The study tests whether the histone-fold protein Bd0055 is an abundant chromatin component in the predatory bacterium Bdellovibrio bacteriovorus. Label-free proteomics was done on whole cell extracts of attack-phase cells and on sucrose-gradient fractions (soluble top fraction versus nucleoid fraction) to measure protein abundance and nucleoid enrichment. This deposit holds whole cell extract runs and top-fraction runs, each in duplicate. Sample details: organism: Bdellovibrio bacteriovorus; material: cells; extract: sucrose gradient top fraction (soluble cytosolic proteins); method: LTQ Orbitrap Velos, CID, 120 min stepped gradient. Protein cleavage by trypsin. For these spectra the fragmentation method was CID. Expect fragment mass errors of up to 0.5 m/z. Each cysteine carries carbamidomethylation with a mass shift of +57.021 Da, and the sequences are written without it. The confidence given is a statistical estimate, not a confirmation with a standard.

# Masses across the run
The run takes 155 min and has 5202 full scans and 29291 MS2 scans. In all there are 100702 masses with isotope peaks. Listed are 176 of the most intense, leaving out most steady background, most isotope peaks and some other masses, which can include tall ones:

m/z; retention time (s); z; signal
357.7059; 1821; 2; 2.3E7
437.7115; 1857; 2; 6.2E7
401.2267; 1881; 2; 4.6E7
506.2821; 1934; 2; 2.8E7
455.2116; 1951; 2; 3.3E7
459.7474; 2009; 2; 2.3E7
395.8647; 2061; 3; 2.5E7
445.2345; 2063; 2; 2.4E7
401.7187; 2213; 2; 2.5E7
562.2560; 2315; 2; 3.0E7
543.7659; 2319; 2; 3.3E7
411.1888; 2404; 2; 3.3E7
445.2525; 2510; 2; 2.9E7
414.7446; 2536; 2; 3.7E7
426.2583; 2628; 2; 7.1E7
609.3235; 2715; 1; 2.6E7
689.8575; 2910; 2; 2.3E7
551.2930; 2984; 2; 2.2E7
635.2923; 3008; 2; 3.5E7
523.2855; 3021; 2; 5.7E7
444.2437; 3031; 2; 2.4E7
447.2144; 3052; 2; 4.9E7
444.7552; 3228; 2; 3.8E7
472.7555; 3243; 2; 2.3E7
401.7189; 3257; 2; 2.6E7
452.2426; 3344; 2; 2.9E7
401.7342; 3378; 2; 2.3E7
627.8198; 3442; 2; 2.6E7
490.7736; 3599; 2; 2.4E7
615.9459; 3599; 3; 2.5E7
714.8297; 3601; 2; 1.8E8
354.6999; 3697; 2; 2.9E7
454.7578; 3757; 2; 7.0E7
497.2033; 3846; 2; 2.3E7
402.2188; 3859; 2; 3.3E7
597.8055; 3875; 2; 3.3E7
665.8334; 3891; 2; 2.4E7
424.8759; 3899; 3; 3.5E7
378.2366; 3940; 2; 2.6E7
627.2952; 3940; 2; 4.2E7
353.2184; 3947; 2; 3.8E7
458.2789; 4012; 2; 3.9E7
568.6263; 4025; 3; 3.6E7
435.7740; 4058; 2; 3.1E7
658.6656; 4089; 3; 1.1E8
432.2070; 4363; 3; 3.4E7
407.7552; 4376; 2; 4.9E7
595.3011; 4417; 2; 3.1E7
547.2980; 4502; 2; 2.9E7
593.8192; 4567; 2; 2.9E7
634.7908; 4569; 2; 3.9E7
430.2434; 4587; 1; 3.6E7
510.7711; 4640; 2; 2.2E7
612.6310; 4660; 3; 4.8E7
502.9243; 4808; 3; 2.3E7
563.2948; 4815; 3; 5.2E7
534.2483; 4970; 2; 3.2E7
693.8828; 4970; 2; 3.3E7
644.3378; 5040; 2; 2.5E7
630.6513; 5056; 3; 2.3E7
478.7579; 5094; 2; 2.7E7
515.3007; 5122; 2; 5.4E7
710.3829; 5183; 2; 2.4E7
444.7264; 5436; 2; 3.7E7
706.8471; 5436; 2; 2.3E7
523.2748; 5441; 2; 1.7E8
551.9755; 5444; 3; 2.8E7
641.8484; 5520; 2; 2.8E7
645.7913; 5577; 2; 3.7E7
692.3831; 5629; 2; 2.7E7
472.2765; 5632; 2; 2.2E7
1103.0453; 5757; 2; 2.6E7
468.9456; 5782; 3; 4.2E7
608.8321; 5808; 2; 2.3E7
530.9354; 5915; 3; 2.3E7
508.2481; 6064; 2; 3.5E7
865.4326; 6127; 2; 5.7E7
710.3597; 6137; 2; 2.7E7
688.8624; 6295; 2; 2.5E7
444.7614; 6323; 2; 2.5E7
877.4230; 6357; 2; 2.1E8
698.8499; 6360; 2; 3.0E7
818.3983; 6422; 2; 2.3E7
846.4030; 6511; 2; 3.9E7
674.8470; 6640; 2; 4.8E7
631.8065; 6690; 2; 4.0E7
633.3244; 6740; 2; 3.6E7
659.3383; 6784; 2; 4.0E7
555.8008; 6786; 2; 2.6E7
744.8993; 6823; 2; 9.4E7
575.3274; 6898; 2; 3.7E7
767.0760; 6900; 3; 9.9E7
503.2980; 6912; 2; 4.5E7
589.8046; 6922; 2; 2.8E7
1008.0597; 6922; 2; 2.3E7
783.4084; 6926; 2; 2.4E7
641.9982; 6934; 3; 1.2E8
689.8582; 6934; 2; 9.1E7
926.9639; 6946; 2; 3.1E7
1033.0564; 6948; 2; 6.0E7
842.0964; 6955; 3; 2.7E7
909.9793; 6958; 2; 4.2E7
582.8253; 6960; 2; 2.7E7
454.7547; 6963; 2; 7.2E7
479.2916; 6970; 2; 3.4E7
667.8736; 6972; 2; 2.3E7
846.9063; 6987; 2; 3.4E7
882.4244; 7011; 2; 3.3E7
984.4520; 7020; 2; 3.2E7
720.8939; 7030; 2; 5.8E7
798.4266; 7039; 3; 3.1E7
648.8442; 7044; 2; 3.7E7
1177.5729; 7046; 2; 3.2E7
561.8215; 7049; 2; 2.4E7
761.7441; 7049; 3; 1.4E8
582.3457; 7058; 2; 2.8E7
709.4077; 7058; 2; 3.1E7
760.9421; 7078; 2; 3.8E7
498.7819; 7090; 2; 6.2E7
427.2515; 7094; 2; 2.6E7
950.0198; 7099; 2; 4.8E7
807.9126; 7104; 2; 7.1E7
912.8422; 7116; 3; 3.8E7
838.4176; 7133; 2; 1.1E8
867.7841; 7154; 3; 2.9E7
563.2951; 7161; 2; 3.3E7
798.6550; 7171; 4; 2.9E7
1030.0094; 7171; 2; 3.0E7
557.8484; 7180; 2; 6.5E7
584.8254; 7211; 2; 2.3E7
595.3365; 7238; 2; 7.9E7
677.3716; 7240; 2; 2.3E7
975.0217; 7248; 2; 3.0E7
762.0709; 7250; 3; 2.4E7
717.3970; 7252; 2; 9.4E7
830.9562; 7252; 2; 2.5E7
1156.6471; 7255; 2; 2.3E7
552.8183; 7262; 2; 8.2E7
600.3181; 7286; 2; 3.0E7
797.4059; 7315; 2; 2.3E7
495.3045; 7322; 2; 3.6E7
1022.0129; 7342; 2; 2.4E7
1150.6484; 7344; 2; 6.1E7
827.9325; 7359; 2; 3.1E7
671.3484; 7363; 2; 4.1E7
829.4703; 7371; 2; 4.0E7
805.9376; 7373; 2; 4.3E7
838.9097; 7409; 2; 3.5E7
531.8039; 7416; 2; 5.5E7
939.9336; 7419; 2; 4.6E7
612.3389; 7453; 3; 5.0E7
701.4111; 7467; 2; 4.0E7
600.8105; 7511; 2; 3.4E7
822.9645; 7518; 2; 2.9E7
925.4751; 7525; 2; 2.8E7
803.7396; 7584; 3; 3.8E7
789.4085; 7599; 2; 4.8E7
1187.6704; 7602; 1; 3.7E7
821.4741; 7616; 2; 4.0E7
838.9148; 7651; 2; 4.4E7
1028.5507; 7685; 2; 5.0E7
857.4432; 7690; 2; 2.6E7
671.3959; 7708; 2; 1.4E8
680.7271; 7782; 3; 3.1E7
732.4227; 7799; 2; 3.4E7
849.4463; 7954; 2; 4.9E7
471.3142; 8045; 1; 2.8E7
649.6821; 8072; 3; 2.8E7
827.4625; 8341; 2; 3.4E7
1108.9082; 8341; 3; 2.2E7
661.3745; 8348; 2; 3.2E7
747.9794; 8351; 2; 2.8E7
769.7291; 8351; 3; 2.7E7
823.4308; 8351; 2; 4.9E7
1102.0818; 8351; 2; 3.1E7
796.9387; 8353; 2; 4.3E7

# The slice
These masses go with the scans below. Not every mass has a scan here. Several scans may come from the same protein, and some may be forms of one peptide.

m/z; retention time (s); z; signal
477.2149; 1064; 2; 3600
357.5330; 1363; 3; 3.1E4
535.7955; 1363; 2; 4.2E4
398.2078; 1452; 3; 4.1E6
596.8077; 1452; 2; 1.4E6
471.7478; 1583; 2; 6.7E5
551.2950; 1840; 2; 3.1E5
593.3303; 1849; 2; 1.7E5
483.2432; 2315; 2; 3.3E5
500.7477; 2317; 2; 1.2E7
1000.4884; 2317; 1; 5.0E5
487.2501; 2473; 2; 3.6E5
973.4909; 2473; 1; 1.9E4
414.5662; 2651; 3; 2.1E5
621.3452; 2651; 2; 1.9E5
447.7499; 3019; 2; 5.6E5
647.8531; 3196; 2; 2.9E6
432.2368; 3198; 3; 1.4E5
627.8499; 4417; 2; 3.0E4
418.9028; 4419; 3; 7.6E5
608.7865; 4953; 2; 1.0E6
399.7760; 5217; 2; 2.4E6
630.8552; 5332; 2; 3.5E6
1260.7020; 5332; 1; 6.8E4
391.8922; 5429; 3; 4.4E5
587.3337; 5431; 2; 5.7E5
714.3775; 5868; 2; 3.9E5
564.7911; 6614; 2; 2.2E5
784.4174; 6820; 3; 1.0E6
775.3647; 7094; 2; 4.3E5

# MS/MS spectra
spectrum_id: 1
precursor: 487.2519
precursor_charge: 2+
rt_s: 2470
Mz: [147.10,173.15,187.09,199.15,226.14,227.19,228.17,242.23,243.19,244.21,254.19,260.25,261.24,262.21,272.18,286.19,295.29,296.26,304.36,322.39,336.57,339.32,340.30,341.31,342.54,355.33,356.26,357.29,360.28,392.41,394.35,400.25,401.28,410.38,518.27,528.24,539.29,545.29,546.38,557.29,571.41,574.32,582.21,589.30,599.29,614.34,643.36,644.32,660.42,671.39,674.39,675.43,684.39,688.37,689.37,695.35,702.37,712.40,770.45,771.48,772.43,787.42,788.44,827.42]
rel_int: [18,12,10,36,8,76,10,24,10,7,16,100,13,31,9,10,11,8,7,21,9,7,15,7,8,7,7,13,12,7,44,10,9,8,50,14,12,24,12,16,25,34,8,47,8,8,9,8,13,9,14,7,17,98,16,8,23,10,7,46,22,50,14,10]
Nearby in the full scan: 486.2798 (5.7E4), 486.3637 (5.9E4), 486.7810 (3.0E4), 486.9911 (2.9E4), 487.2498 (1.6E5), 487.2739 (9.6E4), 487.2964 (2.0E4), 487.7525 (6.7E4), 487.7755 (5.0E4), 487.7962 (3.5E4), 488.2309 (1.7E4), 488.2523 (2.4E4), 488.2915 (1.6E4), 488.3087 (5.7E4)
Peptide matches:
#1 ADVNQALDK 99%
Source protein: Tetratricopeptide repeat protein (Bd0043, Q6MRN2)
Fragment matches: y1+ (147.10), y2+ (262.21), y5+ (574.32), y6+ (688.37), y7+ (787.42), y7++ (394.35), b2+ (187.09), b3+ (286.19), b4+ (400.25), b5+ (528.24), b6+ (599.29), b7+ (712.40), b8+ (827.42), y5-NH3+ (557.29), y7-NH3+ (770.45), b6-NH3+ (582.21), b7-NH3+ (695.35), a7+ (684.39), y6+ isotope (689.37), y7+ isotope (788.44)

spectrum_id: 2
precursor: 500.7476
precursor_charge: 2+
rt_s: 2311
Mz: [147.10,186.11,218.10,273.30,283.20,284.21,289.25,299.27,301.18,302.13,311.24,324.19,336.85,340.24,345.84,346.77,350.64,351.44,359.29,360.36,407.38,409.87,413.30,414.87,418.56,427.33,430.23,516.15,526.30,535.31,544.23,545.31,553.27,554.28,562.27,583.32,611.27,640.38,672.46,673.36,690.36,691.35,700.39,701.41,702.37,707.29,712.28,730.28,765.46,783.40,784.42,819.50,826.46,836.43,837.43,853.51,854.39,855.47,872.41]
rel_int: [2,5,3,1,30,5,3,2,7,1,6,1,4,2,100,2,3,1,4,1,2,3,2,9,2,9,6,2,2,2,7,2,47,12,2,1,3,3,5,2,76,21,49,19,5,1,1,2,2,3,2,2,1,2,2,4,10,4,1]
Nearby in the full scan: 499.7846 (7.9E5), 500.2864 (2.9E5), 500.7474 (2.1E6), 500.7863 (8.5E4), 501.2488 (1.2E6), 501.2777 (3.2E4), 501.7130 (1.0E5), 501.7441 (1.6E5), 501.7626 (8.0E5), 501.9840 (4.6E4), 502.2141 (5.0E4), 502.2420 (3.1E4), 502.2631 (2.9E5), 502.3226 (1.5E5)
Peptide matches:
#1 FYHYTAAK 99%
Source protein: Uncharacterized protein (Bd1970, Q6MLN7)
Fragment matches: y2+ (218.10), y3+ (289.25), y5+ (553.27), y6+ (690.36), y6++ (345.84), y7+ (853.51), y7++ (427.33), b2+ (311.24), b4+ (611.27), b6+ (783.40), b7+ (854.39), y6-H2O+ (672.46), b3-H2O+ (430.23), b6-H2O+ (765.46), a2+ (283.20), y5+ isotope (554.28), y6+ isotope (691.35), b6+ isotope (784.42), b7+ isotope (855.47)

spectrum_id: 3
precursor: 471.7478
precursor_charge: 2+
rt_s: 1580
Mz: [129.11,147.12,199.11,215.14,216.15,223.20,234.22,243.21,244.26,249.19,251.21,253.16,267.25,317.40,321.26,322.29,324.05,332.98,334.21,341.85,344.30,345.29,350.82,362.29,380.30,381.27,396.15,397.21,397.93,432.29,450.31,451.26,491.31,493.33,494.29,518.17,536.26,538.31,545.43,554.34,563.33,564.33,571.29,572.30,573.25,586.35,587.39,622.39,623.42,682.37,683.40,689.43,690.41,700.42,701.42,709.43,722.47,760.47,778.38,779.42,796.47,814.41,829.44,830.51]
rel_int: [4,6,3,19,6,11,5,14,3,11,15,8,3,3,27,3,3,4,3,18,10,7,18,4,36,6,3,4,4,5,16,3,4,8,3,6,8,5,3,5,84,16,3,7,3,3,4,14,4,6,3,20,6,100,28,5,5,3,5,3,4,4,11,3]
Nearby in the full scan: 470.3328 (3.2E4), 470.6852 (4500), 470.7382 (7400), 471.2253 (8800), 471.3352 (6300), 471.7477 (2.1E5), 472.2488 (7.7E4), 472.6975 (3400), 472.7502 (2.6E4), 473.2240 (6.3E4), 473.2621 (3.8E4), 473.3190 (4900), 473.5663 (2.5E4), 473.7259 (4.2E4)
Peptide matches:
#1 LEHIESSK 99%
Source protein: HTH lysR-type domain-containing protein (Bd0421, Q6MQN9)
Fragment matches: y1+ (147.12), y2+ (234.22), y3+ (321.26), y4+ (450.31), y5+ (563.33), y6+ (700.42), y6++ (350.82), y7+ (829.44), b2+ (243.21), b3+ (380.30), b4+ (493.33), b5+ (622.39), b6+ (709.43), b7+ (796.47), y4-H2O+ (432.29), y5-H2O+ (545.43), y6-H2O+ (682.37), y6-H2O++ (341.85), b3-H2O+ (362.29), b7-H2O+ (778.38), a2+ (215.14), b3+ isotope (381.27), y4+ isotope (451.26), b4+ isotope (494.29), y5+ isotope (564.33), b5+ isotope (623.42), y6+ isotope (701.42), b7-H2O+ isotope (779.42), y7+ isotope (830.51)

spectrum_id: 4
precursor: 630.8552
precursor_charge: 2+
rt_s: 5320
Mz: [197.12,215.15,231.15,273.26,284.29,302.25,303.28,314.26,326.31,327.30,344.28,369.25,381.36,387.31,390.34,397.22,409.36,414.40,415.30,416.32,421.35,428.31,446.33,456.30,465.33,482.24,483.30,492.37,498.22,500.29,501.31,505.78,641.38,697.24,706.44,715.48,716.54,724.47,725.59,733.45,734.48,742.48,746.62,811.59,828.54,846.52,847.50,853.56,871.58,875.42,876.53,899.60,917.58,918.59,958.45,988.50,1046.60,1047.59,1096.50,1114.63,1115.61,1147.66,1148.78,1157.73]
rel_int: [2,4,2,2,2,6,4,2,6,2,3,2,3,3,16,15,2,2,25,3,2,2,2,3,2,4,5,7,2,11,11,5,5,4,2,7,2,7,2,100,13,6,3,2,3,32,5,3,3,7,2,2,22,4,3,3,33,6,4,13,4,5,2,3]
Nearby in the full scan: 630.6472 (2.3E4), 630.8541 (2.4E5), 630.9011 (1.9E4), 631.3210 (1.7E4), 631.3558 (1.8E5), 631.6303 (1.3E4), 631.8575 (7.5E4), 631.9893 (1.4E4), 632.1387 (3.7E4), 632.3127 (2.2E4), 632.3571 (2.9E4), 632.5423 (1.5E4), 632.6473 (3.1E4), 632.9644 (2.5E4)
Peptide matches:
#1 ITEAILTESGVK 99%
Source protein: UDP-N-acetylmuramoylalanine--D-glutamate ligase (murD, Q6MIF8)
Fragment matches: y3+ (303.28), y4+ (390.34), y7+ (733.45), y8+ (846.52), y9+ (917.58), y10+ (1046.60), y11+ (1147.66), b2+ (215.15), b3+ (344.28), b4+ (415.30), b6+ (641.38), b7+ (742.48), b8+ (871.58), b9+ (958.45), b11+ (1114.63), y5-H2O+ (501.31), y7-H2O+ (715.48), y8-H2O+ (828.54), y9-H2O+ (899.60), b2-H2O+ (197.12), b3-H2O+ (326.31), b4-H2O+ (397.22), b7-H2O+ (724.47), b8-H2O+ (853.56), a4+ (387.31), a5+ (500.29), b4+ isotope (416.32), y7-H2O+ isotope (716.54), b7-H2O+ isotope (725.59), y7+ isotope (734.48), y8+ isotope (847.50), y9+ isotope (918.59), y10+ isotope (1047.59), b11+ isotope (1115.61), y11+ isotope (1148.78)

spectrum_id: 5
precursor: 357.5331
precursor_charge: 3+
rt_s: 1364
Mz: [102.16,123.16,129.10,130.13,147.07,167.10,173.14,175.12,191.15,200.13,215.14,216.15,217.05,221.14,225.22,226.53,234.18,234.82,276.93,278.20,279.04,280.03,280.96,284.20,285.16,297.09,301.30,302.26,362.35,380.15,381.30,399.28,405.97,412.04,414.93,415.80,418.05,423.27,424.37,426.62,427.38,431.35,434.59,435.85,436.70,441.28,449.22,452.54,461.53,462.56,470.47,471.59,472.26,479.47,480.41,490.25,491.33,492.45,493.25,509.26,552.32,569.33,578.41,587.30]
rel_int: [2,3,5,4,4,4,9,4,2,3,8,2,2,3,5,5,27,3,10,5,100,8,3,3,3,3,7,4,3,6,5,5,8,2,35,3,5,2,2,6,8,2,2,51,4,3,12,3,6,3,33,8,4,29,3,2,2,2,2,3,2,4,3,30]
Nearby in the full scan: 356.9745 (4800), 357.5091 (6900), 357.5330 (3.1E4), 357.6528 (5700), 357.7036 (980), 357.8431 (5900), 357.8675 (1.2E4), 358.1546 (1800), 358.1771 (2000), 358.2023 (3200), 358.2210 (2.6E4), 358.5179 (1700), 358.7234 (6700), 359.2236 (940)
Relative to scan 3, the neutral mass is about 128.10 Da heavier. Recurring here: scan 3's b3+ and y1+. Moved by the same mass, divided by the ion's charge: scan 3's y3+ to 449.22 (y4+ here), y4+ to 578.41 (y5+ here), y6++ to 414.93 (y7++ here).
Peptide matches:
#1 LEHIESSKK 98%
Source protein: HTH lysR-type domain-containing protein (Bd0421, Q6MQN9)
Fragment matches: y1+ (147.07), y4+ (449.22), y5+ (578.41), y7++ (414.93), y7+++ (276.93), y8++ (479.47), b3+ (380.15), y8-H2O++ (470.47), a2+ (215.14)

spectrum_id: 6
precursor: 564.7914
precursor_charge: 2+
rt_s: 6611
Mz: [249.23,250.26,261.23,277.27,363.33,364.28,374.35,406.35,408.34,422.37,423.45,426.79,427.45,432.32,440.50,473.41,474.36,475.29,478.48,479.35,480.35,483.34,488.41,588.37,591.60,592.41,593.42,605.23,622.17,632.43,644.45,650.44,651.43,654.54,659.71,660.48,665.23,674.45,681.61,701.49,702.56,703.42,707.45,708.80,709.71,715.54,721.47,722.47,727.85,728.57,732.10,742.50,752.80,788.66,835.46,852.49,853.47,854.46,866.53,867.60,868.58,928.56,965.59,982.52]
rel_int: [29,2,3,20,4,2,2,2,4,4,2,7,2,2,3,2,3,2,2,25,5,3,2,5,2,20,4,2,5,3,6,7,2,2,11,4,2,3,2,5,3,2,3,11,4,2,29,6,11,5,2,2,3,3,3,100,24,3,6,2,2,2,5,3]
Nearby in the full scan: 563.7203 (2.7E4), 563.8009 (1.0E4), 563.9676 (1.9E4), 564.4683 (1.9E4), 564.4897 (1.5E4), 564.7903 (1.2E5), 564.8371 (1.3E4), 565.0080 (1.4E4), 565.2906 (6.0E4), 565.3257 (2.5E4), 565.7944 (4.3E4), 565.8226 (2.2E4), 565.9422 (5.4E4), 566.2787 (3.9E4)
Peptide matches:
#1 YLMELGFQK 99%
Source protein: HTH lysR-type domain-containing protein (Bd0421, Q6MQN9)
Fragment matches: y3+ (422.37), y4+ (479.35), y5+ (592.41), y6+ (721.47), y7+ (852.49), b2+ (277.27), b3+ (408.34), b5+ (650.44), b6+ (707.45), b8+ (982.52), y7-NH3+ (835.46), b5-H2O+ (632.43), a2+ (249.23), y4+ isotope (480.35), y5+ isotope (593.42), b5+ isotope (651.43), y6+ isotope (722.47), y7+ isotope (853.47)

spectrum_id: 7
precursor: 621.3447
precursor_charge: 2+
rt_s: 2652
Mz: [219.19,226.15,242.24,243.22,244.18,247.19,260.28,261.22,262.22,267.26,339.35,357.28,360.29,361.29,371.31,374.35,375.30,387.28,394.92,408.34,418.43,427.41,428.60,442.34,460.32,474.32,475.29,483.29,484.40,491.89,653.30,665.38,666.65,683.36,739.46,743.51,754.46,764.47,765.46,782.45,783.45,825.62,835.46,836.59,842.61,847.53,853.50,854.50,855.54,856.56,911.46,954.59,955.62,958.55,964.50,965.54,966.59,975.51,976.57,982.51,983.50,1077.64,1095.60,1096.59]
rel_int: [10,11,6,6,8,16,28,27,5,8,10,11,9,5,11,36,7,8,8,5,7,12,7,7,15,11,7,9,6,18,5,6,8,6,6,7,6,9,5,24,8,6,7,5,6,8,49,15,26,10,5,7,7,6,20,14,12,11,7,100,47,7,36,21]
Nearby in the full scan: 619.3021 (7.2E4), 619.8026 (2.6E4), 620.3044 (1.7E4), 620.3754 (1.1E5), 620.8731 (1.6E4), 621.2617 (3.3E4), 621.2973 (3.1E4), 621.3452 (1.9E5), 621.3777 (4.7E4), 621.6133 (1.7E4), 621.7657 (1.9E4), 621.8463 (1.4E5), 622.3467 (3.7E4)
Peptide matches:
#1 ETRPQAVAELK 99%
Source protein: Tetratricopeptide repeat protein (Bd0043, Q6MRN2)
Fragment matches: y2+ (260.28), y4+ (460.32), y8+ (855.54), b3+ (387.28), b6+ (683.36), b7+ (782.45), b8+ (853.50), b8++ (427.41), b9+ (982.51), b9++ (491.89), b10+ (1095.60), y2-H2O+ (242.24), y2-NH3+ (243.22), y3-H2O+ (371.31), y4-H2O+ (442.34), b6-H2O+ (665.38), b7-H2O+ (764.47), b8-H2O+ (835.46), b9-H2O+ (964.50), b10-H2O+ (1077.64), a7+ (754.46), a9+ (954.59), b7+ isotope (783.45), b8+ isotope (854.50), y8+ isotope (856.56), b9+ isotope (983.50), b10+ isotope (1096.59)

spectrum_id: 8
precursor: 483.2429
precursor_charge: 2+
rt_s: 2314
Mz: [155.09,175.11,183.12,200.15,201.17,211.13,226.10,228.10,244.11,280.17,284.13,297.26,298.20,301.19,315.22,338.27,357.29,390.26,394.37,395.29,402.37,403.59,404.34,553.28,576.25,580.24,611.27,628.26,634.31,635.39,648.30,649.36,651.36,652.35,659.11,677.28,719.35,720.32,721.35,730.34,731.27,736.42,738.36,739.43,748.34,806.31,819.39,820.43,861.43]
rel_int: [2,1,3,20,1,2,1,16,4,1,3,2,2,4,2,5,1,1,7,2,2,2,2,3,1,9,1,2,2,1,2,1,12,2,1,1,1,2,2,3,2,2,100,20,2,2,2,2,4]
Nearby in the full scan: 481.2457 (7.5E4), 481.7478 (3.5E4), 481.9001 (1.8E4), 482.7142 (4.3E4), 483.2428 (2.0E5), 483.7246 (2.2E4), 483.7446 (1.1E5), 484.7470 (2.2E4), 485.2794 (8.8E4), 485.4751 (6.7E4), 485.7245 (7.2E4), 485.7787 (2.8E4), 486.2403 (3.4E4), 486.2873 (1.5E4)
Peptide matches:
#1 NISANQYR 99%
Source protein: Tetratricopeptide repeat protein (Bd0043, Q6MRN2)
Fragment matches: y2+ (338.27), y4+ (580.24), y5+ (651.36), y6+ (738.36), b2+ (228.10), y6-H2O+ (720.32), b3-H2O+ (297.26), a2+ (200.15), y5+ isotope (652.35), y6+ isotope (739.43)

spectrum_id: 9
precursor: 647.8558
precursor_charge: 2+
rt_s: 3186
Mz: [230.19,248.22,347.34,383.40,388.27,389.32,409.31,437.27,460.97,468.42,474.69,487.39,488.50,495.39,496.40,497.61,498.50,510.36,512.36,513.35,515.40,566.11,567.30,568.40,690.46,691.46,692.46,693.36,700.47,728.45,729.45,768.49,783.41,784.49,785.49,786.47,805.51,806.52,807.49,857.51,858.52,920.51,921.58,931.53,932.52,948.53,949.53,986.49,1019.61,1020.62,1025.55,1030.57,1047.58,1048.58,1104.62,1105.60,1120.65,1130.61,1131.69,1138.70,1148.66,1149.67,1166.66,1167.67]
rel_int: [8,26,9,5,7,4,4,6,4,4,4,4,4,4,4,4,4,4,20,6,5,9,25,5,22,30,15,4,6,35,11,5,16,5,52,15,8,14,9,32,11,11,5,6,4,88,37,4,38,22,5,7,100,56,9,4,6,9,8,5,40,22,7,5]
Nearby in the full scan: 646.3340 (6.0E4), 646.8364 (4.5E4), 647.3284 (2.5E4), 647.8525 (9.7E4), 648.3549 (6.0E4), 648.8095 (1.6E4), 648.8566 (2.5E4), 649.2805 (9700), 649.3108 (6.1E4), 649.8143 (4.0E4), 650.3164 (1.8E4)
Peptide matches:
#1 RILESEGYVTK 99%
Source protein: Putative transcriptional regulator PhoB-like (Bd0374, Q6MQT6)
Fragment matches: y2+ (248.22), y3+ (347.34), y4+ (510.36), y5+ (567.30), y7+ (783.41), y9+ (1025.55), y10+ (1138.70), b3+ (383.40), b4+ (512.36), b6+ (728.45), b7+ (785.49), b8+ (948.53), b9+ (1047.58), b10+ (1148.66), y2-H2O+ (230.19), b4-NH3+ (495.39), b7-NH3+ (768.49), b8-NH3+ (931.53), b9-NH3+ (1030.57), b10-H2O+ (1130.61), a6+ (700.47), a8+ (920.51), y5+ isotope (568.40), b6+ isotope (729.45), y7+ isotope (784.49), b7+ isotope (786.47), b8-NH3+ isotope (932.52), b8+ isotope (949.53), b9+ isotope (1048.58), b10+ isotope (1149.67)

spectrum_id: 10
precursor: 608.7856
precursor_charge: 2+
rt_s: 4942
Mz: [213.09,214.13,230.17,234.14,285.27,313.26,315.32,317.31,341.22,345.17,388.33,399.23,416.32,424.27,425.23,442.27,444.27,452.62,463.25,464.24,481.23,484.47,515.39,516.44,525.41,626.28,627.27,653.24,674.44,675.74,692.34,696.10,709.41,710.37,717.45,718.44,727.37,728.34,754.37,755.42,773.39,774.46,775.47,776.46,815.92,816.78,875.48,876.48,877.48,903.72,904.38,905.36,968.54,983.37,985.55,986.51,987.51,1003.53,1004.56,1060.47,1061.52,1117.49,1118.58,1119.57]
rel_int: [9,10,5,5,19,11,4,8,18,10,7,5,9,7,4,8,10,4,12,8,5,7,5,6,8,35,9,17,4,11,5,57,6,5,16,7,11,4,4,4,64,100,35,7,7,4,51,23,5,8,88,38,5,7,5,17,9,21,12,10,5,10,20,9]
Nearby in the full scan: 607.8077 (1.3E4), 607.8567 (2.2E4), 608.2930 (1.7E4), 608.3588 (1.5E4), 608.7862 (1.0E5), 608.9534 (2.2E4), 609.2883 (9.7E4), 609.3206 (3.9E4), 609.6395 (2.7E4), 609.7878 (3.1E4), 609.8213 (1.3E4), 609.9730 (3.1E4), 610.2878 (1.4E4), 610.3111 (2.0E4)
Peptide matches:
#1 VGGVMFYNDSK 99%
Source protein: UDP-N-acetylmuramoylalanine--D-glutamate ligase (murD, Q6MIF8)
Fragment matches: y2+ (234.14), y4+ (463.25), y5+ (626.28), y6+ (773.39), y7+ (904.38), y8+ (1003.53), y9+ (1060.47), y10+ (1117.49), b3+ (214.13), b4+ (313.26), b5+ (444.27), b7+ (754.37), b9+ (983.37), y6-H2O+ (755.42), y8-H2O+ (985.55), y8-NH3+ (986.51), a4+ (285.27), y5+ isotope (627.27), y7+ isotope (905.36), y8-NH3+ isotope (987.51), y8+ isotope (1004.56), y9+ isotope (1061.52)

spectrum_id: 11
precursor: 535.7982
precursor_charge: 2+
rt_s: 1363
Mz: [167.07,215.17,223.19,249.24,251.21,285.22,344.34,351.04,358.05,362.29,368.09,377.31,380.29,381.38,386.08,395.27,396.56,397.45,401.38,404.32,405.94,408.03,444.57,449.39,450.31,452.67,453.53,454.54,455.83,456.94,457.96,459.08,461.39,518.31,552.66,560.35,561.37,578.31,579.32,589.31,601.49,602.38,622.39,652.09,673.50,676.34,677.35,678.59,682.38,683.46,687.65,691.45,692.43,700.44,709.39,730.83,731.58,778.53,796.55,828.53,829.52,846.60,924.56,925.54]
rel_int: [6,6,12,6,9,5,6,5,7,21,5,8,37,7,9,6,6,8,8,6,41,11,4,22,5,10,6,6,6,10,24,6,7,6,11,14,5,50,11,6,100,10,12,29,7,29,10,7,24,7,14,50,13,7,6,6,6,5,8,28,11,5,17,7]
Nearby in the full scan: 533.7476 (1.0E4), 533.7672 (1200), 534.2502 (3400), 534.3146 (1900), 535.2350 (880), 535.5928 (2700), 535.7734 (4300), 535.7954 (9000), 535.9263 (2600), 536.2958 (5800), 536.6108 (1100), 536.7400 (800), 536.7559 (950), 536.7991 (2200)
Same neutral mass as scan 5, in a different charge state and at about the same time. Recurring here: scan 5's b3+, y4+ and y5+.
Peptide matches:
#1 LEHIESSKK 90%
Source protein: HTH lysR-type domain-containing protein (Bd0421, Q6MQN9)
Fragment matches: y4+ (449.39), y5+ (578.31), y6+ (691.45), y7+ (828.53), b3+ (380.29), b5+ (622.39), b6+ (709.39), b7+ (796.55), b8+ (924.56), y3-H2O+ (344.34), y5-H2O+ (560.35), y6-H2O+ (673.50), y7-H2O++ (405.94), b7-H2O+ (778.53), a2+ (215.17), y3+ or b3-H2O+ (362.29), b3+ isotope (381.38), y4+ isotope (450.31), y5+ isotope (579.32), y6+ isotope (692.43), y7+ isotope (829.52), b8+ isotope (925.54)

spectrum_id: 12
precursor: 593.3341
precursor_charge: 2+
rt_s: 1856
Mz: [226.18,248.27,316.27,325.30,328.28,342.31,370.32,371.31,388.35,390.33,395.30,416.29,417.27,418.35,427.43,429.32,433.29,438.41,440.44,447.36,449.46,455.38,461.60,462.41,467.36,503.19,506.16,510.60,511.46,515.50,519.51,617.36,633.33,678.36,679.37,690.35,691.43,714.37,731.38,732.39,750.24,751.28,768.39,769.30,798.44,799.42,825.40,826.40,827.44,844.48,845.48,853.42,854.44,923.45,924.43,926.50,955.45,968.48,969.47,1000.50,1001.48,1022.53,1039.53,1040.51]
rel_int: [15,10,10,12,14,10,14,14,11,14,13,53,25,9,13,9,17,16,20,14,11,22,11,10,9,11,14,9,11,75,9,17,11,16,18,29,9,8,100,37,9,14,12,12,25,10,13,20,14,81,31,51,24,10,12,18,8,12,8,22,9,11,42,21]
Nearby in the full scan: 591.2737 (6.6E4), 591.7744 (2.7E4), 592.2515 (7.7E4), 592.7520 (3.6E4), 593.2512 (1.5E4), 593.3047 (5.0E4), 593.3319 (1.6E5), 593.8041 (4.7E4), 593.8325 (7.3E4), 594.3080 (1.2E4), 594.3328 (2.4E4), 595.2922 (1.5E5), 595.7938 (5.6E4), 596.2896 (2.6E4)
Peptide matches: unassigned

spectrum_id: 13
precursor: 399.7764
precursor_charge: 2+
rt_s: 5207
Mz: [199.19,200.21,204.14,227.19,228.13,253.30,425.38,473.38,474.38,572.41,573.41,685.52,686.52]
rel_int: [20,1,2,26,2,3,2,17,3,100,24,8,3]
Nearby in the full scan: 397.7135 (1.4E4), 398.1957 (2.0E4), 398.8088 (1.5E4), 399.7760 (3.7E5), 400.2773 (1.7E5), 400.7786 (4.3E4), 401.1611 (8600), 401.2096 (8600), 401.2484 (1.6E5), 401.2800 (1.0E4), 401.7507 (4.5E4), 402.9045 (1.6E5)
Peptide matches:
#1 ILVVGLGK 99%
Source protein: UDP-N-acetylmuramoylalanine--D-glutamate ligase (murD, Q6MIF8)
Fragment matches: y2+ (204.14), y5+ (473.38), y6+ (572.41), y7+ (685.52), b2+ (227.19), b4+ (425.38), a2+ (199.19), y5+ isotope (474.38), y6+ isotope (573.41), y7+ isotope (686.52)

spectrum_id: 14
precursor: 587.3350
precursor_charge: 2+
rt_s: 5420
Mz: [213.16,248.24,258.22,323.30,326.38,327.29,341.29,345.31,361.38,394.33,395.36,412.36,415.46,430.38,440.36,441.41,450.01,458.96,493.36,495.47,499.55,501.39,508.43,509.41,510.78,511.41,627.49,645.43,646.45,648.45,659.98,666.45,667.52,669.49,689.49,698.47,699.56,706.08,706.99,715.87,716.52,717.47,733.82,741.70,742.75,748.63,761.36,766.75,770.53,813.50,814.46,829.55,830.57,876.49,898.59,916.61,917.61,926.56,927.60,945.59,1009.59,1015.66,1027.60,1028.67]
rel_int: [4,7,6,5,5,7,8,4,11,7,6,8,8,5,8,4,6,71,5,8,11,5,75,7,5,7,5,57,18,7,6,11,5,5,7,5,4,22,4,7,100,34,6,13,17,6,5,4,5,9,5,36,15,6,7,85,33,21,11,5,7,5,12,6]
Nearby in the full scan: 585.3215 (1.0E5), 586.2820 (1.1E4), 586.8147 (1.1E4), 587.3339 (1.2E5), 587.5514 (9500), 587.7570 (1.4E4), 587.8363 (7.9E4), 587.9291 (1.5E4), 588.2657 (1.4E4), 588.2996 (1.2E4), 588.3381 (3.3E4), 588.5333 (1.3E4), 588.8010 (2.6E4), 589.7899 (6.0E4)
Peptide matches:
#1 TGVSLAHFLTK 99%
Source protein: UDP-N-acetylmuramoylalanine--D-glutamate ligase (murD, Q6MIF8)
Fragment matches: y2+ (248.24), y3+ (361.38), y4+ (508.43), y5+ (645.43), y5++ (323.30), y6+ (716.52), y7+ (829.55), y7++ (415.46), y8+ (916.61), y8++ (458.96), y9+ (1015.66), b3+ (258.22), b4+ (345.31), b7+ (666.45), b8+ (813.50), b9+ (926.56), b10+ (1027.60), y5-H2O+ (627.49), y6-H2O+ (698.47), y9-H2O++ (499.55), b4-H2O+ (327.29), b5-H2O+ (440.36), b6-H2O+ (511.41), b7-H2O+ (648.45), b10-H2O+ (1009.59), a5+ (430.38), a6+ (501.39), y4+ isotope (509.41), y5+ isotope (646.45), b7+ isotope (667.52), y6+ isotope (717.47), b8+ isotope (814.46), y7+ isotope (830.57), y8+ isotope (917.61), b9+ isotope (927.60), b10+ isotope (1028.67)

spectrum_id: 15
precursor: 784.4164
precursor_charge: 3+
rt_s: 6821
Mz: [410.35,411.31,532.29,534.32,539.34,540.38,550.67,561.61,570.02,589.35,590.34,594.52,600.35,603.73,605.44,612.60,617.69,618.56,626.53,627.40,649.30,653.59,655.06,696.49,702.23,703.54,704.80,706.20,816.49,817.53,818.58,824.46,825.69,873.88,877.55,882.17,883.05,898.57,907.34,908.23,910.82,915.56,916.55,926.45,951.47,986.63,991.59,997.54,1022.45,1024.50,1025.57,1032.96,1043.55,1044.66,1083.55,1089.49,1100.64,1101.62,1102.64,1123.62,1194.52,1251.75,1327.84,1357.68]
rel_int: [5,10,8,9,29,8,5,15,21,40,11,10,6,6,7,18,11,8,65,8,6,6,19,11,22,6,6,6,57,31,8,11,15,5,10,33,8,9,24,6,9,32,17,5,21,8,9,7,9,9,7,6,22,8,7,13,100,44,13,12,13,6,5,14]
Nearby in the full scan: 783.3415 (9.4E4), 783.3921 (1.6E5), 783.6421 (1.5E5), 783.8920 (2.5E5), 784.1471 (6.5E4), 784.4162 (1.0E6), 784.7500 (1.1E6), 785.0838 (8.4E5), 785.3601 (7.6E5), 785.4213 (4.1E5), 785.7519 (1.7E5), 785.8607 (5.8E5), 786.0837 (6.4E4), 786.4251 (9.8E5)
Peptide matches:
#1 KPALEPQIM[+15.9949]NIGGAVNIGDEIR 99%
Source protein: UDP-N-acetylmuramoylalanine--D-glutamate ligase (murD, Q6MIF8)
Fragment matches: y4+ (532.29), y5+ (589.35), y7+ (816.49), y8+ (915.56), y9+ (986.63), y10+ (1043.55), y11+ (1100.64), y13+ (1327.84), y17++ (907.34), b4+ (410.35), b5+ (539.34), b8+ (877.55), b9+ (1024.50), b10++ (570.02), b11+ (1251.75), b11++ (626.53), b12++ (655.06), b16++ (825.69), b17++ (882.17), b18++ (910.82), b21++ (1089.49), y11-NH3+ (1083.55), b5+ isotope (540.38), y5+ isotope (590.34), y7+ isotope (817.53), y8+ isotope (916.55), y10+ isotope (1044.66), y11+ isotope (1101.62)

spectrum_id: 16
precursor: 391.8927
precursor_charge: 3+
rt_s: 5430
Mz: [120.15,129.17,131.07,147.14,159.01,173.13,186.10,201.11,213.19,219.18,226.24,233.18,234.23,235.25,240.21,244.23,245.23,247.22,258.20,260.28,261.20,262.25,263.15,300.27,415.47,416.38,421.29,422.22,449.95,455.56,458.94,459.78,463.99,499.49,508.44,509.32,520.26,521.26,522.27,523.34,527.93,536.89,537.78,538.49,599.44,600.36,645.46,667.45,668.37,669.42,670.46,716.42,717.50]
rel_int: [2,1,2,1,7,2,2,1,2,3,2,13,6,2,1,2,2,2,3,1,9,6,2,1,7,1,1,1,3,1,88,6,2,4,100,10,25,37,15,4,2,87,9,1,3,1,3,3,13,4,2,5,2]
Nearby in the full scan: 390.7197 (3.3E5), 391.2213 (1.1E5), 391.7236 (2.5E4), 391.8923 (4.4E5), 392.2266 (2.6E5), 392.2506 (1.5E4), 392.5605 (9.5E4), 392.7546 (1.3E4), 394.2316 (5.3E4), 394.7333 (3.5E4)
Same neutral mass as scan 14, in a different charge state and at about the same time. Shared peaks include that scan's b3+, y5+, y6+, y7++ and y8++.
Peptide matches:
#1 TGVSLAHFLTK 99%
Source protein: UDP-N-acetylmuramoylalanine--D-glutamate ligase (murD, Q6MIF8)
Fragment matches: y5+ (645.46), y6+ (716.42), y7++ (415.47), y8++ (458.94), y10++ (536.89), b2+ (159.01), b3+ (258.20), y8-H2O++ (449.95), y10-H2O++ (527.93), y4+ or y9++ (508.44), immonium F (120.15), y6+ isotope (717.50)

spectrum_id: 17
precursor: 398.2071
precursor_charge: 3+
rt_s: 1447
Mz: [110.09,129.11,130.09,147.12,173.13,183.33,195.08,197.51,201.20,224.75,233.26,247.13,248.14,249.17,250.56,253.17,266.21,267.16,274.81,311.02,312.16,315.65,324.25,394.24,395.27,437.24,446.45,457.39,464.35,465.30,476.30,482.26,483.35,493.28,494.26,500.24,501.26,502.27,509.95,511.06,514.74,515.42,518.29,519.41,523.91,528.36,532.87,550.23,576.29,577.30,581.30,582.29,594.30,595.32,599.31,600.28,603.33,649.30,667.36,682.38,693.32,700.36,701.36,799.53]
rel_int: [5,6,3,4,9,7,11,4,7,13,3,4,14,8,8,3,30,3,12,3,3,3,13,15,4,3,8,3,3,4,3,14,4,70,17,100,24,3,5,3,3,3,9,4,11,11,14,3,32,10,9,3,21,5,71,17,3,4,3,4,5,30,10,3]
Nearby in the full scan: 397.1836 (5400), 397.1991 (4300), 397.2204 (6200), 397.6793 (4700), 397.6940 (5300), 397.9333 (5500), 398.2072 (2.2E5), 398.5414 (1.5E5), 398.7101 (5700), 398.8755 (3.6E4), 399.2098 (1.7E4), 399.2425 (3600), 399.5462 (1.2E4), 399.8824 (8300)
Peptide matches:
#1 HGAQVTVTDHK 99%
Source protein: UDP-N-acetylmuramoylalanine--D-glutamate ligase (murD, Q6MIF8)
Fragment matches: y1+ (147.12), y4+ (500.24), y4++ (250.56), y5+ (599.31), y6+ (700.36), y7+ (799.53), y8++ (464.35), y10++ (528.36), b2+ (195.08), b3+ (266.21), b4+ (394.24), b5+ (493.28), b5++ (247.13), b6+ (594.30), b7+ (693.32), b10++ (523.91), y1-H2O+ (129.11), y4-H2O+ (482.26), y5-H2O+ (581.30), y6-H2O+ (682.38), b3-H2O+ (248.14), b6-H2O+ (576.29), b9-H2O++ (446.45), b4+ isotope (395.27), y4-H2O+ isotope (483.35), b5+ isotope (494.26), y4+ isotope (501.26), b6-H2O+ isotope (577.30), b6+ isotope (595.32), y5+ isotope (600.28), y6+ isotope (701.36)

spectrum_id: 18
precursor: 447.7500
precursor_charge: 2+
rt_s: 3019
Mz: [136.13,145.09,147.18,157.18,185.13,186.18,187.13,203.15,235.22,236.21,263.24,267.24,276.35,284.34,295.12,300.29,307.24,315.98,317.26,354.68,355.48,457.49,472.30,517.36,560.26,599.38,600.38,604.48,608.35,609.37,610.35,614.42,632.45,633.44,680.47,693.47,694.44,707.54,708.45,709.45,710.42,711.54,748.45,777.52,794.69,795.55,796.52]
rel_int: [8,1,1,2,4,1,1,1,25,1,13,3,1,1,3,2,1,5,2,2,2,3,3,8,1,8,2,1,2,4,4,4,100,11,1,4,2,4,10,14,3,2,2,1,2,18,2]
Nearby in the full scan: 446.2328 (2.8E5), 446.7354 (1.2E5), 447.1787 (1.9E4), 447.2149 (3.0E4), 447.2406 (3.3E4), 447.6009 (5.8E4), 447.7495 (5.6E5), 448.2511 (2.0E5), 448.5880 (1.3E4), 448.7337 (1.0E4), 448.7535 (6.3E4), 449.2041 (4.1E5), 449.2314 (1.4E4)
Peptide matches:
#1 VYDTVAVK 80%
#2 VYSEVLGK 15%
Source protein: Tetratricopeptide repeat protein (Bd0043, Q6MRN2), if the peptide is right
Fragment matches, assuming the first: y3+ (317.26), y5+ (517.36), y6+ (632.45), y7+ (795.55), b2+ (263.24), y3-NH3+ (300.29), y6-H2O+ (614.42), a2+ (235.22), immonium Y (136.13), y6+ isotope (633.44), y7+ isotope (796.52)

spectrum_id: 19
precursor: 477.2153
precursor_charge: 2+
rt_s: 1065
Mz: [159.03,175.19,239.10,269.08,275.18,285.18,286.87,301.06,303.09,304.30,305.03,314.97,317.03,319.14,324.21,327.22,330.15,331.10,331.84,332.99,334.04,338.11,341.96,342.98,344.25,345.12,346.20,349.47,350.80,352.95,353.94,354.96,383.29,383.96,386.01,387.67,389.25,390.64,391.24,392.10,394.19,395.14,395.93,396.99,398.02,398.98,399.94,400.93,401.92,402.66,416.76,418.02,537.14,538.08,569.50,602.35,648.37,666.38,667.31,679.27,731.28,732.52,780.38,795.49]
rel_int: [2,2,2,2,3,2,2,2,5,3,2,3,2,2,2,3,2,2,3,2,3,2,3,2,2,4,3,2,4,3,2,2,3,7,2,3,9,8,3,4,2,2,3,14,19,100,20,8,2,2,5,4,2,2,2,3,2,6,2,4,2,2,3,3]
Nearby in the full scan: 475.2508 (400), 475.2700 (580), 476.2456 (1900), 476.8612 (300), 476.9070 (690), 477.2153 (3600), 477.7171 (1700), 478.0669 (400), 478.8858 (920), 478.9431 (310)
Peptide matches:
#1 ASEEDM[+15.9949]KK 85%
#2 anything else 15%
Source protein: Putative transcriptional regulator PhoB-like (Bd0374, Q6MQT6)
Fragment matches: y2+ (275.18), y5+ (666.38), y6+ (795.49), y6++ (398.02), b6+ (679.27), a4+ or y6-H2O++ (389.25), y5+ isotope (667.31)

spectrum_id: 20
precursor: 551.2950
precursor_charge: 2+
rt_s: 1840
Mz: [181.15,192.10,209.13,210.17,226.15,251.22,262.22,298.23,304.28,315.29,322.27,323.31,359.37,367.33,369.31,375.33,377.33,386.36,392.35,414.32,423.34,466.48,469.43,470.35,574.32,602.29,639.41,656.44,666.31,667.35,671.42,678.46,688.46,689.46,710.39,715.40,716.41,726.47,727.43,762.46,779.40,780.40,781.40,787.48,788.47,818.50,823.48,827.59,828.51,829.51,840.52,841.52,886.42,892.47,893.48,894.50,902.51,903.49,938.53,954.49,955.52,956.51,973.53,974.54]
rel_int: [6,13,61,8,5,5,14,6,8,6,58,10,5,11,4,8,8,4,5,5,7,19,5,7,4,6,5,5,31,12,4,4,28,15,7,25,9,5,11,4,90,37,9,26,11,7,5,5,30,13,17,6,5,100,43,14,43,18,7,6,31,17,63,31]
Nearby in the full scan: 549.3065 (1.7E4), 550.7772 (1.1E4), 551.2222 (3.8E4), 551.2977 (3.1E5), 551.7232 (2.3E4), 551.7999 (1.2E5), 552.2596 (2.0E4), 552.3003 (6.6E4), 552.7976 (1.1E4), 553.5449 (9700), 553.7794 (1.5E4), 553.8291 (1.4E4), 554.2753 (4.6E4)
Against scan 1, the neutral mass is about 128.09 Da heavier. Shared peaks include that scan's y2+, y5+, y6+ and y7+. Shifted by that mass: that scan's b2+ to 315.29 (b3+ here), b3+ to 414.32 (b4+ here), b5+ to 656.44 (b6+ here), b6+ to 727.43 (b7+ here), b7+ to 840.52 (b8+ here).
Peptide matches:
#1 KADVNQALDK 90%
Source protein: Tetratricopeptide repeat protein (Bd0043, Q6MRN2)
Fragment matches: y2+ (262.22), y3+ (375.33), y5+ (574.32), y6+ (688.46), y7+ (787.48), y8+ (902.51), y9+ (973.53), b3+ (315.29), b4+ (414.32), b6+ (656.44), b7+ (727.43), b8+ (840.52), b9+ (955.52), y6-NH3+ (671.42), b3-NH3+ (298.23), b6-NH3+ (639.41), b7-NH3+ (710.39), b8-NH3+ (823.48), b9-NH3+ (938.53), a4+ (386.36), y6+ isotope (689.46), y7+ isotope (788.47), b8+ isotope (841.52), y8+ isotope (903.49), y9+ isotope (974.54)

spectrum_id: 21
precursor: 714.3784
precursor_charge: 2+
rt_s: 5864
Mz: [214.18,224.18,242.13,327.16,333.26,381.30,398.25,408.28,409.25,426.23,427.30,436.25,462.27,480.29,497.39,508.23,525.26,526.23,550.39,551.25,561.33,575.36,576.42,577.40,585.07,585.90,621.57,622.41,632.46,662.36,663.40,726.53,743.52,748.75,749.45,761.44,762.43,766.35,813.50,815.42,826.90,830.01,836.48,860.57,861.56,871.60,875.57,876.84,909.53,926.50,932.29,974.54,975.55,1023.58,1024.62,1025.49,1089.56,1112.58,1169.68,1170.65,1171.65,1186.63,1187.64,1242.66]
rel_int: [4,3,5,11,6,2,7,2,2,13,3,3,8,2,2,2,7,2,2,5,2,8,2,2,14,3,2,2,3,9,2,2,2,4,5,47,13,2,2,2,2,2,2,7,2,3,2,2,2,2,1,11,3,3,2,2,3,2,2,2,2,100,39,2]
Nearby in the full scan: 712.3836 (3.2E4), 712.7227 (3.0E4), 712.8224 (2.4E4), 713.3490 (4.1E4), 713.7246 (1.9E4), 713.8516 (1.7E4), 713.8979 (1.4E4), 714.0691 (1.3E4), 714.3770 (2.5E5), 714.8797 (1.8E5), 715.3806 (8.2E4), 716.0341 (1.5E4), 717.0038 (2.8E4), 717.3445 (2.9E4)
Peptide matches:
#1 QIPNN[+0.9840]VVSLESAR 50%
#2 QIPN[+0.9840]NVVSLESAR 50%
Source protein: Uncharacterized protein (Bd1970, Q6MLN7)
Fragment matches, assuming the first: y3+ (333.26), y4+ (462.27), y5+ (575.36), y6+ (662.36), y7+ (761.44), y7++ (381.30), y8+ (860.57), y10+ (1089.56), y11+ (1186.63), b2+ (242.13), y11-H2O++ (585.07), b2-H2O+ (224.18), b4-NH3+ (436.25), b5-H2O+ (550.39), b5-NH3+ (551.25), b7-NH3+ (749.45), b8-NH3+ (836.48), a2+ (214.18), y5+ isotope (576.42), y6+ isotope (663.40), y7+ isotope (762.43), y8+ isotope (861.56), y11+ isotope (1187.64)

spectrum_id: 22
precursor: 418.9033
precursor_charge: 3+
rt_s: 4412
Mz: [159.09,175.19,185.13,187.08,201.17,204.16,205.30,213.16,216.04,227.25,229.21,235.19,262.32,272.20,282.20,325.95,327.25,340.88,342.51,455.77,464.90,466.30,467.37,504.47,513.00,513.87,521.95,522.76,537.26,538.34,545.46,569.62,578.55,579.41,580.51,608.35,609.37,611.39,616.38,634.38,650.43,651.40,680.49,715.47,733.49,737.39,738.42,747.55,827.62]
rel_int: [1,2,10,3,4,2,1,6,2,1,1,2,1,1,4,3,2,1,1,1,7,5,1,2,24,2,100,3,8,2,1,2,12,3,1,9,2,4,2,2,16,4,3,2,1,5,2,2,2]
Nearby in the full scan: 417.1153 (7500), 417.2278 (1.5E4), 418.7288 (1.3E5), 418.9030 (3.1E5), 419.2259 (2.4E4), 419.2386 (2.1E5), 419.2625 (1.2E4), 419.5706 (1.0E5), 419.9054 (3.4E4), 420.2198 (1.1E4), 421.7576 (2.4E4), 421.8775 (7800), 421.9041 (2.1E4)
Peptide matches:
#1 VINTFTGLPHR 99%
Source protein: UDP-N-acetylmuramoylalanine--D-glutamate ligase (murD, Q6MIF8)
Fragment matches: y1+ (175.19), y6+ (680.49), y7+ (827.62), y8++ (464.90), y9++ (521.95), y10++ (578.55), b2+ (213.16), y9-H2O++ (513.00), a2+ (185.13)

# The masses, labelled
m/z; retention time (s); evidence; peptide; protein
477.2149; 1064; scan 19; ASEEDM[+15.9949]KK; Putative transcriptional regulator PhoB-like (Q6MQT6)
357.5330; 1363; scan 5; LEHIESSKK; HTH lysR-type domain-containing protein (Q6MQN9)
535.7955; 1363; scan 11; LEHIESSKK; HTH lysR-type domain-containing protein (Q6MQN9)
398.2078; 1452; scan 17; HGAQVTVTDHK; murD
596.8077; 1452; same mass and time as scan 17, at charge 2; HGAQVTVTDHK; murD
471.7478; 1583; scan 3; LEHIESSK; HTH lysR-type domain-containing protein (Q6MQN9)
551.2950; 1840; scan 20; KADVNQALDK; Tetratricopeptide repeat protein (Q6MRN2)
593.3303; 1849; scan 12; unlabelled; -
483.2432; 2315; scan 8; NISANQYR; Tetratricopeptide repeat protein (Q6MRN2)
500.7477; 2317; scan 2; FYHYTAAK; Uncharacterized protein (Q6MLN7)
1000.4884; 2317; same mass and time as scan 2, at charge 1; FYHYTAAK; Uncharacterized protein (Q6MLN7)
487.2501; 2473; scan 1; ADVNQALDK; Tetratricopeptide repeat protein (Q6MRN2)
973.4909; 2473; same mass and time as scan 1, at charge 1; ADVNQALDK; Tetratricopeptide repeat protein (Q6MRN2)
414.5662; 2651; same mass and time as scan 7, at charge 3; ETRPQAVAELK; Tetratricopeptide repeat protein (Q6MRN2)
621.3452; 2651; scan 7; ETRPQAVAELK; Tetratricopeptide repeat protein (Q6MRN2)
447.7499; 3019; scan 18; VYDTVAVK (uncertain); Tetratricopeptide repeat protein (Q6MRN2), if the peptide is right
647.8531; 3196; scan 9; RILESEGYVTK; Putative transcriptional regulator PhoB-like (Q6MQT6)
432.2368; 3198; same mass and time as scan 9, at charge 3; RILESEGYVTK; Putative transcriptional regulator PhoB-like (Q6MQT6)
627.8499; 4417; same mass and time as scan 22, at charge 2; VINTFTGLPHR; murD
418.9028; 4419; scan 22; VINTFTGLPHR; murD
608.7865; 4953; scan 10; VGGVMFYNDSK; murD
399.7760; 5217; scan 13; ILVVGLGK; murD
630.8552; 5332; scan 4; ITEAILTESGVK; murD
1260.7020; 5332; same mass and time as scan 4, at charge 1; ITEAILTESGVK; murD
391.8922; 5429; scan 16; TGVSLAHFLTK; murD
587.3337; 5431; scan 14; TGVSLAHFLTK; murD
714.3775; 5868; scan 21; QIPNN[+0.9840]VVSLESAR (site uncertain); Uncharacterized protein (Q6MLN7)
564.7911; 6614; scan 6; YLMELGFQK; HTH lysR-type domain-containing protein (Q6MQN9)
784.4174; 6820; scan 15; KPALEPQIM[+15.9949]NIGGAVNIGDEIR; murD
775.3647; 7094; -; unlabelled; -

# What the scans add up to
- Scans 1, 7, 8 and 20: 4 peptides of Tetratricopeptide repeat protein (Bd0043, Q6MRN2). These scans cover residues 63-73, 100-109 and 254-261 of its 288 residues. Scan 18 may belong here too.
- Scans 2 and 21: 2 peptides of Uncharacterized protein (Bd1970, Q6MLN7). These scans cover residues 41-53 and 95-102 of its 105 residues.
- Scans 3, 5, 6 and 11: 3 peptides of HTH lysR-type domain-containing protein (Bd0421, Q6MQN9). These scans cover residues 157-174 of its 256 residues.
- Scans 4, 10, 13, 14, 15, 16, 17 and 22: 7 peptides of UDP-N-acetylmuramoylalanine--D-glutamate ligase (murD, Q6MIF8). These scans cover residues 13-42, 130-141, 250-271, 317-327 and 334-344 of its 462 residues.
- Scans 9 and 19: 2 peptides of Putative transcriptional regulator PhoB-like (Bd0374, Q6MQT6). These scans cover residues 61-71 and 127-134 of its 165 residues.